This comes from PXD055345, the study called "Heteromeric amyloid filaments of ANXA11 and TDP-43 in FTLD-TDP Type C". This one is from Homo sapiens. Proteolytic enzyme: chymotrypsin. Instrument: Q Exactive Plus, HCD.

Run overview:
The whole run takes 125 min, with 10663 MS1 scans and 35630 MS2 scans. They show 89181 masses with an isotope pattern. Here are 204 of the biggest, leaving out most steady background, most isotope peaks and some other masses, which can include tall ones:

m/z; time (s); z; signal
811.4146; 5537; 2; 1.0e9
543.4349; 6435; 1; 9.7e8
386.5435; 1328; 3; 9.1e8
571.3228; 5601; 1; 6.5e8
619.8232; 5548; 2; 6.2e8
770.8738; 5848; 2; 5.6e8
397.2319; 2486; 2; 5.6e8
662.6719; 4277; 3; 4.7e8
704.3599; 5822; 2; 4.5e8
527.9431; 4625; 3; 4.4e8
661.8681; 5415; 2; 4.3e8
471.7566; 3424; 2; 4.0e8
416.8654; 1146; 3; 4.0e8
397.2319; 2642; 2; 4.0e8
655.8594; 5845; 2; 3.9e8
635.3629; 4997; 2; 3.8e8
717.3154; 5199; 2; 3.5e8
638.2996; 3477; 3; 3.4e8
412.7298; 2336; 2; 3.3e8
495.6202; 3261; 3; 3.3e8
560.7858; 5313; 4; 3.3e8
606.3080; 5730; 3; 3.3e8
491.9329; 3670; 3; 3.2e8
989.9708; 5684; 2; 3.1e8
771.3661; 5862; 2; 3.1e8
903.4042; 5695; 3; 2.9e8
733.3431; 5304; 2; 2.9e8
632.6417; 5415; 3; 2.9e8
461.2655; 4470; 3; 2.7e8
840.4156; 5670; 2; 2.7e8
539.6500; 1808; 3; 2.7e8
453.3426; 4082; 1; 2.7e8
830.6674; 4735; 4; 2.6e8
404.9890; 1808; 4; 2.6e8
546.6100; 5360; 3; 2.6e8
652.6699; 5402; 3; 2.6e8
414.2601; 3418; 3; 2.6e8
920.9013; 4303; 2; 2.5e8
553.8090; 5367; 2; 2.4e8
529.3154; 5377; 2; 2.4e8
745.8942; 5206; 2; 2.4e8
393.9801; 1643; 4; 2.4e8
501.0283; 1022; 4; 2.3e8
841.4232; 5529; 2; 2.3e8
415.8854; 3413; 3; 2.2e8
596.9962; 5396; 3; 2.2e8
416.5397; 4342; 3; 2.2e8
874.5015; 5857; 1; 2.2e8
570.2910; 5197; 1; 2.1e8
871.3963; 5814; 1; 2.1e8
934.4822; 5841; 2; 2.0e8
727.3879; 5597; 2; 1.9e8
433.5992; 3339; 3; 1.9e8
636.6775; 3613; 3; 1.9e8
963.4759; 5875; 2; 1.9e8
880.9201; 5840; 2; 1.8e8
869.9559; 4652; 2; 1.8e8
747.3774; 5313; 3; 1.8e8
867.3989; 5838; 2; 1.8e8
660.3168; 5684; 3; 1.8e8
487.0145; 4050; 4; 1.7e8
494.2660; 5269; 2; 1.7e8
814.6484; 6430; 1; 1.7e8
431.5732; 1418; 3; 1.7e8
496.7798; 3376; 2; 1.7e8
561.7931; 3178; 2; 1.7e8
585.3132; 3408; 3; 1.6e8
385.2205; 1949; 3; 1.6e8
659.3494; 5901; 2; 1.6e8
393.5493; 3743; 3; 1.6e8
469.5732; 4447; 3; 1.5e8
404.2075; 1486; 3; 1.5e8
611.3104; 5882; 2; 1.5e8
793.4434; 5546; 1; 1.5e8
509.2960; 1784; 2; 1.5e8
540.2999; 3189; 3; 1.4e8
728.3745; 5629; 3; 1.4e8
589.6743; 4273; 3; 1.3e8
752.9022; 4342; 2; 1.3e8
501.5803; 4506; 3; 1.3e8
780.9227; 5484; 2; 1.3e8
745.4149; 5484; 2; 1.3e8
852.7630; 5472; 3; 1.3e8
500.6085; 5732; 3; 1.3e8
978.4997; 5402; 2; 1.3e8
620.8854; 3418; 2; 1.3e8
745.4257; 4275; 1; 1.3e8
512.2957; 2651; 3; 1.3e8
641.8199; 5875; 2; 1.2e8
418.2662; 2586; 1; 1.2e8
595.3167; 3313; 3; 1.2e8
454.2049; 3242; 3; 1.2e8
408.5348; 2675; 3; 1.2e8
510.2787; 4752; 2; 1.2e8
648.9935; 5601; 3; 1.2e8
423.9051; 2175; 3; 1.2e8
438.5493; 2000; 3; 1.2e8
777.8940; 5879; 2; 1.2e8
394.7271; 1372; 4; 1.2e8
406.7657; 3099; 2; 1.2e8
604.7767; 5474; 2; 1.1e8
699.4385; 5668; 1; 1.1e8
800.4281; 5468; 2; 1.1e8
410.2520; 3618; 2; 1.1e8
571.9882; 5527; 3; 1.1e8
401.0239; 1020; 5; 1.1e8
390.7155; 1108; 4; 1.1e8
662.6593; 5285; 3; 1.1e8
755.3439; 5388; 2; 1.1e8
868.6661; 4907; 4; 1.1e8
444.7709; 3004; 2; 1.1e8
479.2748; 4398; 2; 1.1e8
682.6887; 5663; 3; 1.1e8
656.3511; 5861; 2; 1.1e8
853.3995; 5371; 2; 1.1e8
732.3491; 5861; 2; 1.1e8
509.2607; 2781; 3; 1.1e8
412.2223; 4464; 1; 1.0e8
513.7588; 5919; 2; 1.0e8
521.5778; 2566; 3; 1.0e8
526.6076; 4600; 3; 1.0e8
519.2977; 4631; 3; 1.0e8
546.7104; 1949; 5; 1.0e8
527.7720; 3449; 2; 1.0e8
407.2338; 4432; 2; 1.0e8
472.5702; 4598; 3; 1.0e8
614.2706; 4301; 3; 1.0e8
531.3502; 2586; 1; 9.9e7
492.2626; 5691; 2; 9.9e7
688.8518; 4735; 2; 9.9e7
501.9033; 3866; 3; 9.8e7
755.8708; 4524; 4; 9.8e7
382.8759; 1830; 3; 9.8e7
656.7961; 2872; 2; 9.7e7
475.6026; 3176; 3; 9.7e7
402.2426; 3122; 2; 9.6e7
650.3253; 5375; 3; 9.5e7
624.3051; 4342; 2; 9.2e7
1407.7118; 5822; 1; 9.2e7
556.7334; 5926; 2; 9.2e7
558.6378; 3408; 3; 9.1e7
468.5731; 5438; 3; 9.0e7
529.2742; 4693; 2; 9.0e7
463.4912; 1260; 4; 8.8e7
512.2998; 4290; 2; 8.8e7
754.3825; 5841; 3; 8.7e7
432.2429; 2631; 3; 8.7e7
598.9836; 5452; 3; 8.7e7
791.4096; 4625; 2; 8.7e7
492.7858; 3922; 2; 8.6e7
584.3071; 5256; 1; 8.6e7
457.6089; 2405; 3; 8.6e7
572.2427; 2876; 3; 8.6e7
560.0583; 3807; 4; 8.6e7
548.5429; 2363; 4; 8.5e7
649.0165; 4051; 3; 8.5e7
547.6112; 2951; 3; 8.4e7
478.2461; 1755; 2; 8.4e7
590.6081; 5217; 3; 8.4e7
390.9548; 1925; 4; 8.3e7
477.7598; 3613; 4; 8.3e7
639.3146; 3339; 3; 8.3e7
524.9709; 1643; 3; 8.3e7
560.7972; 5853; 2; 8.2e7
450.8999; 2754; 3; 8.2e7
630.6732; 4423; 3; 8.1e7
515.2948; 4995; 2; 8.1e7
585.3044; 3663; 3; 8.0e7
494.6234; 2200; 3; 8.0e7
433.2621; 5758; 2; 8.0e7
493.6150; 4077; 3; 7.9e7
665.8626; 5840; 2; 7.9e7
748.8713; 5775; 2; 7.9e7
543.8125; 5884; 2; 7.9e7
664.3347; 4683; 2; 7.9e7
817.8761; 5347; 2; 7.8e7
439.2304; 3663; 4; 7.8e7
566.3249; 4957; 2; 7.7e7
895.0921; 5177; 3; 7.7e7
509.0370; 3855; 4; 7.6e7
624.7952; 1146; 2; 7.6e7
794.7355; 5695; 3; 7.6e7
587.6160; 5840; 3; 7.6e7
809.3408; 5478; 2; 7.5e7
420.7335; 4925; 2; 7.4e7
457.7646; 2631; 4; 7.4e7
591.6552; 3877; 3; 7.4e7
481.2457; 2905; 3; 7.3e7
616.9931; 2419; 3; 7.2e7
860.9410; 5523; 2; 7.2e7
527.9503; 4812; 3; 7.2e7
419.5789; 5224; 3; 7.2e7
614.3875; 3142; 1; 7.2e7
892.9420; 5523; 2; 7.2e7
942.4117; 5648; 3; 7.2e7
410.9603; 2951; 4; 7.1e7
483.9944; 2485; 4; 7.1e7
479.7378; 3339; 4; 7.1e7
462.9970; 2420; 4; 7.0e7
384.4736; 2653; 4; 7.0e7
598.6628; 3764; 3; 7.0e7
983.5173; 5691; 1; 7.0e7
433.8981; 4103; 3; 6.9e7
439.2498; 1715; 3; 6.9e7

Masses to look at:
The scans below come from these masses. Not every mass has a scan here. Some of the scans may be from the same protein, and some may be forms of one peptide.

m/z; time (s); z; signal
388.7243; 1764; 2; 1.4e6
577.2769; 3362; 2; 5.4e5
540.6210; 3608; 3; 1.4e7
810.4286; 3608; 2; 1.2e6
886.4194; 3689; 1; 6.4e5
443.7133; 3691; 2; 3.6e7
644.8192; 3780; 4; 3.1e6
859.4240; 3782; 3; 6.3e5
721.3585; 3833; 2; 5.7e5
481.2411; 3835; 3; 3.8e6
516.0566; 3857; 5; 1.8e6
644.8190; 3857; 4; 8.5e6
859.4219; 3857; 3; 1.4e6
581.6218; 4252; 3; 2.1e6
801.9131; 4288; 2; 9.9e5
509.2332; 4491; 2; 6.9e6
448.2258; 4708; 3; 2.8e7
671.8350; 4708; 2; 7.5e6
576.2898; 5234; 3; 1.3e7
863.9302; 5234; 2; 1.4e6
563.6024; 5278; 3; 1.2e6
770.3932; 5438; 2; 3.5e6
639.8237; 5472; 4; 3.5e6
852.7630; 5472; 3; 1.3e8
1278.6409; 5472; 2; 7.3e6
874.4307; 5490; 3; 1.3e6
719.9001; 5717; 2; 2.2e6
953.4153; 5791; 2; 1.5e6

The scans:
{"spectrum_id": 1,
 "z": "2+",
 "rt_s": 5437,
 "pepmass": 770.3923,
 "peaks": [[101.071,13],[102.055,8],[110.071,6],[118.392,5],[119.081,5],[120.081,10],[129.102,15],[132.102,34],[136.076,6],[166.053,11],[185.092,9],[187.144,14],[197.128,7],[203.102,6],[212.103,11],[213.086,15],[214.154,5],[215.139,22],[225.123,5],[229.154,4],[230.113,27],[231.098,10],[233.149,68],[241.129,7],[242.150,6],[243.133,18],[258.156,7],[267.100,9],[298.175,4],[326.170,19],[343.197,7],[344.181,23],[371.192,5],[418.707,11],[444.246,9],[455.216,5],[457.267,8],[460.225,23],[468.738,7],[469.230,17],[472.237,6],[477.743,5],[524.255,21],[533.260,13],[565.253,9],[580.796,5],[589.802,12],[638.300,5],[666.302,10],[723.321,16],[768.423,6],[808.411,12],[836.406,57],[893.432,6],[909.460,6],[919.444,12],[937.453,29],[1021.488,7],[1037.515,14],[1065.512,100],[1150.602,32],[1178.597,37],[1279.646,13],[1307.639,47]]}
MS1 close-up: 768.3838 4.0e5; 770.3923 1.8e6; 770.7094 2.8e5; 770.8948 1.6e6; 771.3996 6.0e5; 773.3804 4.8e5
Candidate peptides:
* TRFC[Carbamidomethyl]TGLTQIETL: confident
Identified fragments:
1065.512	b9
233.149	y2
836.406	b7
1307.639	b11
1178.597	b10
132.102	y1
1150.602	a10
937.453	b8
230.113	int. TQ
460.225	b8-H2O 2+
344.181	y3-H2O
215.139	y2-H2O
524.255	b9-H2O 2+
243.133	int. IE
469.230	b8 2+
723.321	b6
213.086	int. ET-H2O
1037.515	a9
533.260	b9 2+
101.071	immonium Q
1279.646	a11
808.411	a7
919.444	b8-H2O
589.802	b10 2+
212.103	int. TQ-H2O
418.707	b7 2+
231.098	int. ET
120.081	immonium F
666.302	b5
565.253	b4
102.055	immonium E
457.267	y4-H2O
241.129	b2-NH3
343.197	int. LTQ
258.156	b2
242.150	int. QI
909.460	a8
203.102	int. ET-CO
472.237	int. TQIE
214.154	int. QI-CO
580.796	b10-H2O 2+
371.192	int. QIE
225.123	int. IE-H2O

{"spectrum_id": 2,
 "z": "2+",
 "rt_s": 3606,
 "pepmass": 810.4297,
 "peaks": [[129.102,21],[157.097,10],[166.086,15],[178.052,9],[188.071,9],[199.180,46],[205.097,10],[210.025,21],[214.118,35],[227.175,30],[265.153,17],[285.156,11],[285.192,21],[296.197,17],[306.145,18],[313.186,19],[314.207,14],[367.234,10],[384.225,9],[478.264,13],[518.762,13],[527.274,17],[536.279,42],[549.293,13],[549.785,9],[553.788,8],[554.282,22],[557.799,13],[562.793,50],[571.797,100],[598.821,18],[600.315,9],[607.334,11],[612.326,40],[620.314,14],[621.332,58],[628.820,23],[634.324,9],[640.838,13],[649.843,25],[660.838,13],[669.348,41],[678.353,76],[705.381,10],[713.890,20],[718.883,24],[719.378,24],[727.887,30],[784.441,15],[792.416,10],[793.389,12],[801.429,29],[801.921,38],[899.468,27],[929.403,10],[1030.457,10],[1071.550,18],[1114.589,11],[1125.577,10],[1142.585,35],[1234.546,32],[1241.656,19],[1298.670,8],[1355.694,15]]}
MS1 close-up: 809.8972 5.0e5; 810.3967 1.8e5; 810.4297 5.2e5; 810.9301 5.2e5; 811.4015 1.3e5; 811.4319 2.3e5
Candidate peptides:
* QKRGTGGVDTAAVGGVF: confident
Identified fragments:
571.797	b12 2+
678.353	b15 2+
621.332	b13 2+
562.793	b12-H2O 2+
536.279	b11 2+
669.348	b15-H2O 2+
612.326	b13-H2O 2+
801.921	p-NH3 2+
1142.585	b12
214.118	int. GGV
727.887	b16 2+
899.468	b9
649.843	b14 2+
719.378	b16-NH3 2+
718.883	b16-H2O 2+
129.102	int. GV-CO
1241.656	b13
313.186	int. VGGV
1071.550	b11
527.274	b11-H2O 2+
265.153	y2
784.441	b8
1355.694	b15
166.086	y1
640.838	b14-H2O 2+
478.264	y5
285.156	int. AVGG
1114.589	a12
157.097	int. GV
1298.670	b14

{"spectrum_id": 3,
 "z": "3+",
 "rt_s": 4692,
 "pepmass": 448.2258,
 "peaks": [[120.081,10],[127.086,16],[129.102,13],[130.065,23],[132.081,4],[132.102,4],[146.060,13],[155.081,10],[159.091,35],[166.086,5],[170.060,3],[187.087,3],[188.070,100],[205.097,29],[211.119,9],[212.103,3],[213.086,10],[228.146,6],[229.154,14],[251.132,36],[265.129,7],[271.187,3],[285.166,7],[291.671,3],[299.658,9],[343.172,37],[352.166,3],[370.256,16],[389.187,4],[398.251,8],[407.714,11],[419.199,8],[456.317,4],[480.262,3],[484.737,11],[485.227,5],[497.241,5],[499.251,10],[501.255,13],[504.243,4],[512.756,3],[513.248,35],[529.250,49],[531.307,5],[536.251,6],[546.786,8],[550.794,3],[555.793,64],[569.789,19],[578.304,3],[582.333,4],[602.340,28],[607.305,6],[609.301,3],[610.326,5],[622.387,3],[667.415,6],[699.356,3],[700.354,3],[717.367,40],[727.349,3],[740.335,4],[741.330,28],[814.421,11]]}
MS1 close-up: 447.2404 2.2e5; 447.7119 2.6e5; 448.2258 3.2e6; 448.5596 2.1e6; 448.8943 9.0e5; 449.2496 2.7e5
Candidate peptides:
* ARDWPDARGIW: confident
Identified fragments:
529.250	b4
717.367	y6
343.172	b3
159.091	immonium W
513.248	b9 2+
205.097	y1
741.330	b6
602.340	y5
569.789	b10 2+
501.255	a4
814.421	y7
407.714	y7 2+
484.737	b8 2+
213.086	int. PD
211.119	b2-NH3
398.251	int. ARGI
285.166	int. ARG
265.129	b4 2+
228.146	b2
531.307	y4
610.326	int. PDARGI
504.243	b9-H2O 2+
187.087	y1-H2O
699.356	y6-H2O

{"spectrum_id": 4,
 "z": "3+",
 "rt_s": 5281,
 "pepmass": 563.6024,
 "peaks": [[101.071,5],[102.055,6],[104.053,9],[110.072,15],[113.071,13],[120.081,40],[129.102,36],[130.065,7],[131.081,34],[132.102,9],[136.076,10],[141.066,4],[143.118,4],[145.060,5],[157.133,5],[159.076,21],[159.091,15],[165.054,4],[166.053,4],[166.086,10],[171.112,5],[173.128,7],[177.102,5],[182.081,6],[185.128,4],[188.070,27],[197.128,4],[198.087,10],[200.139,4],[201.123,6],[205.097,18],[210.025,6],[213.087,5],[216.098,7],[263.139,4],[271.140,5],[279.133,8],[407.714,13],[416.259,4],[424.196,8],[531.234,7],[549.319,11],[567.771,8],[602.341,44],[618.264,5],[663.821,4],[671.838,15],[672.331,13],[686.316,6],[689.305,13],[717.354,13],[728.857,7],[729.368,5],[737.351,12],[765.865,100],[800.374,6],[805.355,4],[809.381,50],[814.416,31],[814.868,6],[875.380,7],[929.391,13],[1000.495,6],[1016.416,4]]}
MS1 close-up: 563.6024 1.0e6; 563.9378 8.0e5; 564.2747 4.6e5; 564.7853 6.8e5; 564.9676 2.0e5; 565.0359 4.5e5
Against scan 3, this peptide measures about 346.13 Da heavier. Recurring here: that scan's y1, y5, y6, y7 and y7 2+. Shifted by that mass, divided by the ion's charge: scan 3's b3 to 689.305 (b7 here), b4 to 875.380 (b8 here), b9 2+ to 686.316 (b13 2+ here).
Candidate peptides:
* ASGMARDWPDARGIW: confident
Identified fragments:
765.865	y13 2+
809.381	y14 2+
602.341	y5
131.081	a2
814.416	y7
159.076	b2
205.097	y1
159.091	immonium W
671.838	y11 2+
407.714	y7 2+
689.305	b7
717.354	y6
737.351	y12 2+
198.087	b3-H2O
104.053	immonium M
279.133	b6-NH3 2+
216.098	b3
875.380	b8
1000.495	y8
800.374	y14-H2O 2+
686.316	b13 2+
171.112	int. GI
145.060	int. SG
213.087	int. PD
141.066	b2-H2O
143.118	int. GI-CO

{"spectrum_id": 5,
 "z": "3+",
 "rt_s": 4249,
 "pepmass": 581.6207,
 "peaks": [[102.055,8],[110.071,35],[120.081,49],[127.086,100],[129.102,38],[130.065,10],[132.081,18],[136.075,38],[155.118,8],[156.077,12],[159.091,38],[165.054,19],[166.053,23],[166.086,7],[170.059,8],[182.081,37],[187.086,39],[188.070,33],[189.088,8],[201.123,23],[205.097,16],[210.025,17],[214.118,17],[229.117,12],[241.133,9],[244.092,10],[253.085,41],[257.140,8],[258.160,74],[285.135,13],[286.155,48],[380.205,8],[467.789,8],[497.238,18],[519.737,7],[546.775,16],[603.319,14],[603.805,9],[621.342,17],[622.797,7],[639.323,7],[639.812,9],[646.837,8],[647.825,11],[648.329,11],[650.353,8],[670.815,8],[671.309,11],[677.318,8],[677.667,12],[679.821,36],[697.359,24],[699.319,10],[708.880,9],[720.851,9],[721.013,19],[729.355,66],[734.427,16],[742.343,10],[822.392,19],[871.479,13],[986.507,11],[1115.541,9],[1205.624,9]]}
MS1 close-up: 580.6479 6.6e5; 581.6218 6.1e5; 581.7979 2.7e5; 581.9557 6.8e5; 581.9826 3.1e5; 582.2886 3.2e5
Candidate peptides:
* VWVNEEDHLRVISM[Oxidation]: confident
Identified fragments:
258.160	a2
729.355	y12 2+
286.155	b2
253.085	y2
159.091	immonium W
679.821	y11 2+
110.071	immonium H
697.359	y12-CH4SO 2+
166.053	y1
822.392	y13 2+
621.342	y5
734.427	y6
871.479	y7
648.329	y11-CH4SO 2+ isotope
647.825	y11-CH4SO 2+
986.507	y8
671.309	y11-NH3 2+
639.812	b10 2+
1115.541	y9
670.815	y11-H2O 2+
189.088	y2-CH4SO
102.055	immonium E
622.797	y10 2+

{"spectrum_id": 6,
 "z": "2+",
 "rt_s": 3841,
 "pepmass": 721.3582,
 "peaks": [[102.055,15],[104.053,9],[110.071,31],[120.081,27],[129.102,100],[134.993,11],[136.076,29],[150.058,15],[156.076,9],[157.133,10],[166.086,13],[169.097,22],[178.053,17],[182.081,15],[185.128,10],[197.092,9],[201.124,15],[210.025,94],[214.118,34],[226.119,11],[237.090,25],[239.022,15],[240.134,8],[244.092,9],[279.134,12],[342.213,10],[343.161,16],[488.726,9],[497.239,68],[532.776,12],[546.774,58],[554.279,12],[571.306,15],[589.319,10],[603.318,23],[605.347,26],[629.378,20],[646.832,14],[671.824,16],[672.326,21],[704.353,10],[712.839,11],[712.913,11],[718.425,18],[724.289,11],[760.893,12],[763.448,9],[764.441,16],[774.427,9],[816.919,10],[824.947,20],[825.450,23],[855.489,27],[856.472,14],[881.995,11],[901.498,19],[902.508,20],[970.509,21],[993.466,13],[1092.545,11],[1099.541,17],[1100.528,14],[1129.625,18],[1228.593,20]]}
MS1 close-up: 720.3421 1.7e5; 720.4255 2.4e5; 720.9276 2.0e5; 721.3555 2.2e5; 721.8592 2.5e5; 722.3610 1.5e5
Candidate peptides:
* VNEEDHLRVISM: confident
Identified fragments:
497.239	b8 2+
546.774	b9 2+
214.118	b2
110.071	immonium H
855.489	y7
605.347	y5
237.090	y2
603.318	b10 2+
970.509	y8
672.326	y11 2+ isotope
1228.593	y10
718.425	y6
1099.541	y9
671.824	y11 2+
343.161	b3
150.058	y1
102.055	immonium E
646.832	b11 2+
993.466	b8
1092.545	b9
712.839	p-NH3 2+
724.289	b6
197.092	b2-NH3
488.726	b8-NH3 2+
104.053	immonium M

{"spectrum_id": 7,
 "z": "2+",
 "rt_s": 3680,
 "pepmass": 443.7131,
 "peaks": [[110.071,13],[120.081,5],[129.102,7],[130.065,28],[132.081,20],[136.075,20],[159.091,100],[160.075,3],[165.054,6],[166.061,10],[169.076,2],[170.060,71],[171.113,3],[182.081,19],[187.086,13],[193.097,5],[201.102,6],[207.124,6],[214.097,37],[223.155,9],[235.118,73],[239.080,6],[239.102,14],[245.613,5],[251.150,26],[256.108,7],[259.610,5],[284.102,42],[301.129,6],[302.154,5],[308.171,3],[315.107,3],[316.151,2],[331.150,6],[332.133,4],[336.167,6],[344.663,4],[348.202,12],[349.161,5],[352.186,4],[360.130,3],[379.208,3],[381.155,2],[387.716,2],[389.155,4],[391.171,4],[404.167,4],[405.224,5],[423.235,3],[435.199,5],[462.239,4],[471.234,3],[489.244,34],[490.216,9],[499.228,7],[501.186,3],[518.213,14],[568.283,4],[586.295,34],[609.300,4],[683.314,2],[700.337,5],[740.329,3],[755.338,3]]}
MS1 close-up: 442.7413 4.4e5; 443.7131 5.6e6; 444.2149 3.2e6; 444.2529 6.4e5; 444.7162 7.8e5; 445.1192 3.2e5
Candidate peptides:
* WNPHLGY: confident
Identified fragments:
159.091	immonium W
235.118	int. PH
284.102	b2-NH3
489.244	y4
586.295	y5
251.150	int. HL
136.075	immonium Y
182.081	y1
518.213	b4-NH3
239.102	y2
110.071	immonium H
348.202	int. PHL
223.155	int. HL-CO
207.124	int. PH-CO
301.129	b2
405.224	int. PHLG
349.161	int. NPH
435.199	p-NH3 2+
700.337	y6
259.610	b4-NH3 2+
344.663	b6-NH3 2+
352.186	y3
171.113	int. LG
471.234	y4-H2O
308.171	int. HLG
683.314	y6-NH3
316.151	b5-NH3 2+
381.155	b3-NH3

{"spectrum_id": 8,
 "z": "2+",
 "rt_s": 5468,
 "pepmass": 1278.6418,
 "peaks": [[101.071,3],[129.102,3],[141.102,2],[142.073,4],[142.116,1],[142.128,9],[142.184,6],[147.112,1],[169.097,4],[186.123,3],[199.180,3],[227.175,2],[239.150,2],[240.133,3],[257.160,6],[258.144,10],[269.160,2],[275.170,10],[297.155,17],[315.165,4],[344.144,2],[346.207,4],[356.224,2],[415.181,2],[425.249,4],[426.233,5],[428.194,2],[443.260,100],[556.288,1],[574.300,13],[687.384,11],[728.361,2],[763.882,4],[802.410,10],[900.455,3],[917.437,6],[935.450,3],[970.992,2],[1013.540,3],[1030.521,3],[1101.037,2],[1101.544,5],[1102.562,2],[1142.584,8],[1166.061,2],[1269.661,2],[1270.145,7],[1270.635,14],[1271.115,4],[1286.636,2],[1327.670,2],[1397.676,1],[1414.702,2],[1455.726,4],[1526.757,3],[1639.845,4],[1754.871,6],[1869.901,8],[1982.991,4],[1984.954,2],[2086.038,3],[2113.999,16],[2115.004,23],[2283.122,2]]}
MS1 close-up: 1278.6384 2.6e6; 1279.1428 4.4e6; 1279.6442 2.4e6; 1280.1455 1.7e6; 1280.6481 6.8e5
Candidate peptides:
* LIEMEQRLEQGQAIDDLMPAQK: confident
Identified fragments:
443.260	y4
297.155	int. PAQ
1270.635	b10
574.300	y5
687.384	y6
275.170	y2
258.144	y2-NH3
802.410	y7
1869.901	b16
1142.584	b9
257.160	y2-H2O
1754.871	b15
917.437	y8
426.233	y4-NH3
1455.726	b12
346.207	y3
425.249	y4-H2O
763.882	b13 2+
169.097	int. PA
1982.991	b17
1639.845	b14
900.455	b7
1526.757	b13
101.071	immonium Q
129.102	y1-H2O
935.450	b16 2+
1013.540	b8
199.180	a2
1030.521	y9
1286.636	y12
970.992	y17 2+
728.361	b12 2+
227.175	b2
141.102	int. PA-CO
415.181	int. AIDD
344.144	int. IDD
1101.037	y19 2+
1414.702	y13
1327.670	b11
428.194	int. MPAQ
147.112	y1
1397.676	y13-NH3

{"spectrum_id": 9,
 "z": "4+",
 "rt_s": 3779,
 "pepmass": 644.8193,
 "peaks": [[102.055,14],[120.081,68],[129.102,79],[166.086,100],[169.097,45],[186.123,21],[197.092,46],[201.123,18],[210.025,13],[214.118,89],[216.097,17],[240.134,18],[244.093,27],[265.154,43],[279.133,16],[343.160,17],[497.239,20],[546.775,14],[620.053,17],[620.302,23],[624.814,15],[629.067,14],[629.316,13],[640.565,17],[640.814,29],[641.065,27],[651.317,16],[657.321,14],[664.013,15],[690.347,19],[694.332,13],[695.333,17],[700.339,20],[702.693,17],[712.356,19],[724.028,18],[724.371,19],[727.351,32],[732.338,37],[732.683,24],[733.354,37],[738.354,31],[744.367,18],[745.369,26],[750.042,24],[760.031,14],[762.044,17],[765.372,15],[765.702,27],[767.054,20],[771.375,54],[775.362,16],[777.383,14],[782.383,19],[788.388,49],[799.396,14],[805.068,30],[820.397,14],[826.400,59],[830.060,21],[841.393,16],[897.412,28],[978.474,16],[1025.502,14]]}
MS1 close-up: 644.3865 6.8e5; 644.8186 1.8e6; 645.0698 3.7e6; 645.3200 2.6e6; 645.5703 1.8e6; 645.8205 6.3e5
Compared with scan 6, this peptide measures about 1134.55 Da heavier. Shared peaks include that scan's b2, b3, b8 2+ and b9 2+.
Candidate peptides:
* VNEEDHLRVISMQKGGNM[Oxidation]KEVF: confident
Identified fragments:
166.086	y1
214.118	b2
120.081	immonium F
826.400	y21 3+
771.375	b20 3+
788.388	y20 3+
197.092	b2-NH3
265.154	y2
640.814	p-NH3 4+ isotope
897.412	y8
641.065	p-NH3 4+ 2nd isotope
244.093	int. NE
745.369	y19 3+
620.302	y21 4+ isotope
186.123	a2
497.239	b8 2+
712.356	b12 2+
201.123	int. IS
620.053	y21 4+
640.565	p-NH3 4+
343.160	b3
216.097	int. NE-CO
651.317	y5-H2O
664.013	y17 3+
102.055	immonium E
546.775	b9 2+
1025.502	y9

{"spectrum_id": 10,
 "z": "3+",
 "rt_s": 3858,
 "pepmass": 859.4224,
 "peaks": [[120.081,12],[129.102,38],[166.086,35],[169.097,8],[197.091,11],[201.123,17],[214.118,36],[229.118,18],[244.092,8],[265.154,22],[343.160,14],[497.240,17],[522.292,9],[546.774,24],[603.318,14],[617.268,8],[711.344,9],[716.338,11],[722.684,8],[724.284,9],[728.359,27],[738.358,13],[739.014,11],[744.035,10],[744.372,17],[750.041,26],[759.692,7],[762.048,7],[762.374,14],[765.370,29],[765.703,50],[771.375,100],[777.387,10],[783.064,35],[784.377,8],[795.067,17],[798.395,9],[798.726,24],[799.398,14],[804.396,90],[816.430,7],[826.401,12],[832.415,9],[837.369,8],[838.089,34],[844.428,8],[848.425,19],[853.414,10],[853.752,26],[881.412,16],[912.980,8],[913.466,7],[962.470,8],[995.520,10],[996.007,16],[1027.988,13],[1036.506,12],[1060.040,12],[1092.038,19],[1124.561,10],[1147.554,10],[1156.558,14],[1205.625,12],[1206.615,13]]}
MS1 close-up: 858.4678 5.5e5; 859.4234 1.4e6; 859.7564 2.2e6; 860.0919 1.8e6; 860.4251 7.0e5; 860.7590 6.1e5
The same neutral mass as scan 9, at another charge. A modification may sit on another residue here, which would move the fragments between the two sites. Recurring here: scan 9's b2, b3, b8 2+, b9 2+, y1, y2 and y21 3+.
Candidate peptides:
* VNEEDHLRVISM[Oxidation]QKGGNMKEVF: confident
Identified fragments:
214.118	b2
166.086	y1
838.089	p-CH4SO 3+
853.752	p-NH3 3+
546.774	b9 2+
265.154	y2
1092.038	b19 2+
848.425	b14 2+
497.240	b8 2+
881.412	y8
603.318	b10 2+
1156.558	b20 2+
343.160	b3
1027.988	b18 2+
120.081	immonium F
1205.625	b10
826.401	y21 3+
197.091	b2-NH3
995.520	y17 2+
853.414	p-H2O 3+
1147.554	b20-H2O 2+
724.284	b6
522.292	y4
711.344	b12-H2O 2+
962.470	b17 2+
784.377	b13 2+
837.369	b7

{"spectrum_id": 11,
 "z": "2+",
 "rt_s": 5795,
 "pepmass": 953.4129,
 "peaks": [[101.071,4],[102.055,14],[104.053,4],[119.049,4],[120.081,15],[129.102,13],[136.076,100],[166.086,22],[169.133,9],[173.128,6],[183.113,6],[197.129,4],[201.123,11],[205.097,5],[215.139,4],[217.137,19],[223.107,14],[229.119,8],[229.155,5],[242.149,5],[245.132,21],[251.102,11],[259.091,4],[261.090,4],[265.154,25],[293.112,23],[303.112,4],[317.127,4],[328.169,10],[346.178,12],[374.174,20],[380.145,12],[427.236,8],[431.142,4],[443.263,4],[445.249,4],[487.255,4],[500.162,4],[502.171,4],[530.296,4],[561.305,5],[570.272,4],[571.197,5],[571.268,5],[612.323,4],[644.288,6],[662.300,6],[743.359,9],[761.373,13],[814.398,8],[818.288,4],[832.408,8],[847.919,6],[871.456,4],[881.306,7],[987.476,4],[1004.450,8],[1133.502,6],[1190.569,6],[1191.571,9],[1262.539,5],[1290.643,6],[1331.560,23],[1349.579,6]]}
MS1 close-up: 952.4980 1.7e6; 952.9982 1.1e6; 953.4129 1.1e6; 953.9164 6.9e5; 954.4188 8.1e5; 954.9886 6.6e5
Candidate peptides:
* IMTVGC[Carbamidomethyl]VAGDEESYEVF: confident
Identified fragments:
136.076	immonium Y
265.154	y2
1331.560	b13-H2O
293.112	int. YE
166.086	y1
245.132	b2
217.137	a2
120.081	immonium F
223.107	int. SY-CO
102.055	immonium E
761.373	b7
346.178	b3
380.145	int. ESY
251.102	int. SY
201.123	int. TV
328.169	b3-H2O
743.359	b7-H2O
427.236	b4-H2O
832.408	b8
814.398	b8-H2O
1004.450	b10
229.119	int. EV
644.288	y5
662.300	b6
1133.502	b11
1349.579	b13
173.128	int. TV-CO
183.113	int. TV-H2O
1262.539	b12
259.091	int. EE
431.142	int. GDEE
317.127	int. VGC[Carbamidomethyl]
445.249	b4
104.053	immonium M

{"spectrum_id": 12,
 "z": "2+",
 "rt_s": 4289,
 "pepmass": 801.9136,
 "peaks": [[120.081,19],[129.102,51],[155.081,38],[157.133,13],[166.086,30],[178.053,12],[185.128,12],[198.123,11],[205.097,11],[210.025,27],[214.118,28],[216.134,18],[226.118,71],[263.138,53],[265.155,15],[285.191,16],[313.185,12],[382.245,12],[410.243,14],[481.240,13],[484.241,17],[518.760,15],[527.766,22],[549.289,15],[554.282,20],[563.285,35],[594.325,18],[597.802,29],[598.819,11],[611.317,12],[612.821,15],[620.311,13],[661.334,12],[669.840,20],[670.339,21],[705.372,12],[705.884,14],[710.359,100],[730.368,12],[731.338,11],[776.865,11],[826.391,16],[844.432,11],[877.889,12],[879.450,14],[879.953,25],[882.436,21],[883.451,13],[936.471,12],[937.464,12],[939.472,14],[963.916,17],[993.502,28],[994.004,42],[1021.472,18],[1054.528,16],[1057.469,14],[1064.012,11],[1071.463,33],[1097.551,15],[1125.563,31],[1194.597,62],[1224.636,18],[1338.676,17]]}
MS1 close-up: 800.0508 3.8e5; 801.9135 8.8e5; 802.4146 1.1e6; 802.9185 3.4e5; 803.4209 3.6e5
Compared with scan 2, this peptide measures about 17.03 Da lighter. Recurring here: that scan's y1 and y2. Moved by the same mass, divided by the ion's charge: scan 2's b9 to 882.436, b11 to 1054.528, b11 2+ to 527.766, b12 to 1125.563, b12 2+ to 563.285.
Candidate peptides:
* [Gln->pyro-Glu]-QKRGTGGVDTAAVGGVF: fairly confident
Identified fragments:
563.285	b12 2+
1125.563	b12
166.086	y1
214.118	int. GGV
527.766	b11 2+
882.436	b9
670.339	b15 2+ isotope
554.282	b12-H2O 2+
669.840	b15 2+
120.081	immonium F
1224.636	b13
1338.676	b15
1054.528	b11
265.155	y2
612.821	b13 2+
518.760	b11-H2O 2+
313.185	int. VGGV
661.334	b15-NH3 2+

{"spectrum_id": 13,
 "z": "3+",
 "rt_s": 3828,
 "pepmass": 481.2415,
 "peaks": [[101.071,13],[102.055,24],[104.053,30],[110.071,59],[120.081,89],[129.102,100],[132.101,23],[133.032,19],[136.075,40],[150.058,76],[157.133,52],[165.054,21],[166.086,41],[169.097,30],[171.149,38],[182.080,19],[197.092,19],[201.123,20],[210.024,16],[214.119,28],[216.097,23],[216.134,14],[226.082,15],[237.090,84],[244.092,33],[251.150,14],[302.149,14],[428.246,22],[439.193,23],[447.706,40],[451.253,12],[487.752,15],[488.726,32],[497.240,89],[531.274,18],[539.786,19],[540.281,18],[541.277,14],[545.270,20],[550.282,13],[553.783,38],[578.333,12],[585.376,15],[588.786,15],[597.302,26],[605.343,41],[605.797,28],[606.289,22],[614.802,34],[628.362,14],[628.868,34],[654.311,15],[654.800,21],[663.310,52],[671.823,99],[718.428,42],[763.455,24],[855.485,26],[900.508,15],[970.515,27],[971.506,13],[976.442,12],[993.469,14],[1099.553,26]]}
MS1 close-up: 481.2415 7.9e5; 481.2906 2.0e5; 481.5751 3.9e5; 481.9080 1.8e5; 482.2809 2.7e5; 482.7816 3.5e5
Same neutral mass as scan 6, in a different charge state and at about the same time. Shared peaks include that scan's y1, y2, y5, y6, y7, y8, y9 and y11 2+.
Candidate peptides:
* VNEEDHLRVISM: confident
Identified fragments:
671.823	y11 2+
497.240	b8 2+
237.090	y2
150.058	y1
110.071	immonium H
663.310	y11-NH3 2+
718.428	y6
605.343	y5
614.802	y10 2+
244.092	int. NE
488.726	b8-NH3 2+
104.053	immonium M
605.797	y10-H2O 2+
214.119	b2
970.515	y8
855.485	y7
1099.553	y9
102.055	immonium E
216.097	int. NE-CO
606.289	y10-NH3 2+
428.246	y7 2+
201.123	int. IS
197.092	b2-NH3
226.082	int. NE-H2O
251.150	int. HL
541.277	y9-H2O 2+
993.469	b8
550.282	y9 2+
976.442	b8-NH3

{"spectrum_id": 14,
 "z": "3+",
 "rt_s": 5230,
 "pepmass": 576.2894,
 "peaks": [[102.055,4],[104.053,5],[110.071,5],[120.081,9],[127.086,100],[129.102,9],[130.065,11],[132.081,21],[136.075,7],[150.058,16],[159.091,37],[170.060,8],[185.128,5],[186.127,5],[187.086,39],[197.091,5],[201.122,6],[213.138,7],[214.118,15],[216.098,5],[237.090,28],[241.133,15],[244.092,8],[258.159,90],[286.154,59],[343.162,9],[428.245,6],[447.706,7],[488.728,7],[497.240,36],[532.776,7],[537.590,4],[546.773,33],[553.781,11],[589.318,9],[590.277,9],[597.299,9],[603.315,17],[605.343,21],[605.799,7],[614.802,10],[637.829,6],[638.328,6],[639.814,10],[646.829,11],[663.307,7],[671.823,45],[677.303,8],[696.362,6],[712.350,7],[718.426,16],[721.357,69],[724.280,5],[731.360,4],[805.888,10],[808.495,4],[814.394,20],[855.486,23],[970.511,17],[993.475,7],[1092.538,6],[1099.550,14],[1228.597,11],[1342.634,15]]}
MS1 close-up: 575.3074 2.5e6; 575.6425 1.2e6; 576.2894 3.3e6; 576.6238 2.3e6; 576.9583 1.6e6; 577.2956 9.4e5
Against scan 5, the neutral mass is about 15.99 Da lighter. Recurring here: that scan's b2 and b10 2+. Shifted by that mass: scan 5's y1 to 150.058, y2 to 237.090, y5 to 605.343, y6 to 718.426, y7 to 855.486.
Candidate peptides:
* VWVNEEDHLRVISM: confident
Identified fragments:
258.159	a2
721.357	y12 2+
286.154	b2
671.823	y11 2+
159.091	immonium W
237.090	y2
855.486	y7
605.343	y5
814.394	y13 2+
970.511	y8
150.058	y1
718.426	y6
1342.634	y11
214.118	int. VN
1099.550	y9
1228.597	y10
639.814	b10 2+
614.802	y10 2+
805.888	y13-NH3 2+
343.162	int. VNE
244.092	int. NE
663.307	y11-NH3 2+
712.350	y12-H2O 2+
605.799	y10-H2O 2+
201.122	int. IS
428.245	y7 2+
104.053	immonium M
110.071	immonium H
216.098	int. NE-CO
102.055	immonium E

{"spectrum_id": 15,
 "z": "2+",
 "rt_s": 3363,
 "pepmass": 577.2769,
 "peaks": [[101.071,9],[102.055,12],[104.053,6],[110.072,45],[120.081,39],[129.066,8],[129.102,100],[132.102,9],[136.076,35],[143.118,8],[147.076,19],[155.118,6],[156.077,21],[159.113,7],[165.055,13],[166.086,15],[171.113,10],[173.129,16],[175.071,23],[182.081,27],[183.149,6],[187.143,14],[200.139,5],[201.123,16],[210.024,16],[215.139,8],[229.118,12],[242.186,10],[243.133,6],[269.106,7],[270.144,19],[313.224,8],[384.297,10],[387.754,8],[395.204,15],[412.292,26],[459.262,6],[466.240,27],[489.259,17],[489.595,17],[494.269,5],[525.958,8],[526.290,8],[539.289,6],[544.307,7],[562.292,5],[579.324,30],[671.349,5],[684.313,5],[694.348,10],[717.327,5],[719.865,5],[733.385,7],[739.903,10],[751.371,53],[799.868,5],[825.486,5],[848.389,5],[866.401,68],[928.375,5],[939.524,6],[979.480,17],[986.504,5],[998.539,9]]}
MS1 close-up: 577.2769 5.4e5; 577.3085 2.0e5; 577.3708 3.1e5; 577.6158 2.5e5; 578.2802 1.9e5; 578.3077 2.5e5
Candidate peptides:
* SSLDGDLAGRY: confident
Identified fragments:
866.401	y8
751.371	y7
136.076	immonium Y
579.324	y5
182.081	y1
466.240	y4
175.071	b2
147.076	a2
270.144	b3-H2O
979.480	y9
395.204	y3
694.348	y6
848.389	y8-H2O
562.292	y5-NH3

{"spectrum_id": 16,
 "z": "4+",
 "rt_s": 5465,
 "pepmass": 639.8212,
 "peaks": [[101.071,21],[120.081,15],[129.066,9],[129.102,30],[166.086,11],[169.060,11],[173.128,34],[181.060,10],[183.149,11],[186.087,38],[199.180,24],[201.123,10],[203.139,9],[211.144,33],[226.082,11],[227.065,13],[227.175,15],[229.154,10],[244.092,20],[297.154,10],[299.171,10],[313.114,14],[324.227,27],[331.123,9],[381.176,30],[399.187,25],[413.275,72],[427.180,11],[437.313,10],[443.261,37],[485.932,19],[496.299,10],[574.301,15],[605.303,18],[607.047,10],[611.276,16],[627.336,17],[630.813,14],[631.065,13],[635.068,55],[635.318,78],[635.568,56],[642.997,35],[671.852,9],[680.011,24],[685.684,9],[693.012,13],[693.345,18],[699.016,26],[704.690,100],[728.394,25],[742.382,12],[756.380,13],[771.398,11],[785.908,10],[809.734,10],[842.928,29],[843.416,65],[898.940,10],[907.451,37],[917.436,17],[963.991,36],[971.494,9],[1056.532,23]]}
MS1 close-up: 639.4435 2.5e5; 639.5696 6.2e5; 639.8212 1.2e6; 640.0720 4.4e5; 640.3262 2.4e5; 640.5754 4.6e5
The same neutral mass as scan 8, at another charge and at about the same time. Recurring here: that scan's b2, y4, y5 and y8.
Candidate peptides:
* LIEMEQRLEQGQAIDDLMPAQK: tentative
Identified fragments:
635.318	p-H2O 4+
635.568	p-NH3 4+
443.261	y4
129.102	y1-H2O
199.180	a2
101.071	immonium Q
917.436	y8
227.175	b2
574.301	y5

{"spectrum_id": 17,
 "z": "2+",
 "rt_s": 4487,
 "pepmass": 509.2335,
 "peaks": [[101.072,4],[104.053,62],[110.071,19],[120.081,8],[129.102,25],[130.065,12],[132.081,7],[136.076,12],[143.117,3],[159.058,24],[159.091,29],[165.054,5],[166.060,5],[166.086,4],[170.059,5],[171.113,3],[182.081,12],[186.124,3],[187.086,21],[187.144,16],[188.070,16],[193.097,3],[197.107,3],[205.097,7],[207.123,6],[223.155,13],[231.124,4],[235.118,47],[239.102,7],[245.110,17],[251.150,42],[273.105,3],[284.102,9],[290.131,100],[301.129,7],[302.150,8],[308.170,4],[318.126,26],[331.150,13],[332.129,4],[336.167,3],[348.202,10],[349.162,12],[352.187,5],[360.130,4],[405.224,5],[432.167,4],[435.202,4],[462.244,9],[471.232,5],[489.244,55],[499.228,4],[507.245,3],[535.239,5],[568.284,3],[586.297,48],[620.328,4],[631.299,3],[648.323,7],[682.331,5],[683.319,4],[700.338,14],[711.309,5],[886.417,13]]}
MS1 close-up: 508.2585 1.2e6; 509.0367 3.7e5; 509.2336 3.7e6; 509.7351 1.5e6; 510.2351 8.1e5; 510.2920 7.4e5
Against scan 7, this peptide measures about 131.04 Da heavier. Shared peaks include scan 7's y1, y2, y3, y4, y5 and y6. Moved by the same mass: scan 7's b2 to 432.167 (b3 here).
Candidate peptides:
* MWNPHLGY: confident
Identified fragments:
290.131	a2
104.053	immonium M
489.244	y4
586.297	y5
235.118	int. PH
251.150	int. HL
159.091	immonium W
318.126	b2
110.071	immonium H
700.338	y6
223.155	int. HL-CO
886.417	y7
349.162	int. NPH
136.076	immonium Y
182.081	y1
348.202	int. PHL
462.244	int. NPHL
301.129	int. WN
239.102	y2
207.123	int. PH-CO
535.239	int. WNPH
471.232	y4-H2O
352.187	y3
405.224	int. PHLG
432.167	b3
308.170	int. HLG
683.319	y6-NH3
435.202	y7-NH3 2+
171.113	int. LG
143.117	int. LG-CO

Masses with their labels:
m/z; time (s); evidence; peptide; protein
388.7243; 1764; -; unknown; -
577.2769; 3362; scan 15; SSLDGDLAGRY; CKB
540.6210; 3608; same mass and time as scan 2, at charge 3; QKRGTGGVDTAAVGGVF; CKB
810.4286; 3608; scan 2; QKRGTGGVDTAAVGGVF; CKB
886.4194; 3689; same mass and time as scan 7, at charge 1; WNPHLGY; CKB
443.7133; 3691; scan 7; WNPHLGY; CKB
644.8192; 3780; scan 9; VNEEDHLRVISMQKGGNM[Oxidation]KEVF; CKB
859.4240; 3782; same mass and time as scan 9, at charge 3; VNEEDHLRVISMQKGGNM[Oxidation]KEVF; CKB
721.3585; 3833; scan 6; VNEEDHLRVISM; CKB (or a close relative)
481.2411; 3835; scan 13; VNEEDHLRVISM; CKB (or a close relative)
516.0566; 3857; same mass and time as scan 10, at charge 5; VNEEDHLRVISM[Oxidation]QKGGNMKEVF; CKB
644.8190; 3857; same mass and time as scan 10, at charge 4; VNEEDHLRVISM[Oxidation]QKGGNMKEVF; CKB
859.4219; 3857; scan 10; VNEEDHLRVISM[Oxidation]QKGGNMKEVF; CKB
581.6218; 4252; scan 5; VWVNEEDHLRVISM[Oxidation]; CKB (or a close relative)
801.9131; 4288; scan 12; [Gln->pyro-Glu]-QKRGTGGVDTAAVGGVF; CKB
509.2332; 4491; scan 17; MWNPHLGY; CKB
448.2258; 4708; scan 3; ARDWPDARGIW; CKB (or a close relative)
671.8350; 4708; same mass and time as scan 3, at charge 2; ARDWPDARGIW; CKB (or a close relative)
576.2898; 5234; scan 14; VWVNEEDHLRVISM; CKB (or a close relative)
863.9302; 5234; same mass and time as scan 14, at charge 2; VWVNEEDHLRVISM; CKB (or a close relative)
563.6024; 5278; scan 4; ASGMARDWPDARGIW; CKB (or a close relative)
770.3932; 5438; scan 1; TRFC[Carbamidomethyl]TGLTQIETL; CKB
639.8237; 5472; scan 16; LIEMEQRLEQGQAIDDLMPAQK (uncertain); CKB, if the peptide is right
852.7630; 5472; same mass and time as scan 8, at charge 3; LIEMEQRLEQGQAIDDLMPAQK; CKB
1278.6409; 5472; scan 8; LIEMEQRLEQGQAIDDLMPAQK; CKB
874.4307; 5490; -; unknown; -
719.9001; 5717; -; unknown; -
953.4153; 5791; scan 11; IMTVGC[Carbamidomethyl]VAGDEESYEVF; CKB (or a close relative)

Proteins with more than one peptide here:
- Scans 1, 2, 3, 4, 5, 6, 7, 8, 9, 10, 11, 12, 13, 14, 15 and 17: 12 peptides of Creatine kinase B-type (CKB, P12277). These scans cover residues 69-85, 163-173, 204-218, 227-263, 272-279, 318-334 and 360-381 of its 381 residues. 5 of the peptides could also come from a close relative. Scan 16 may belong here too.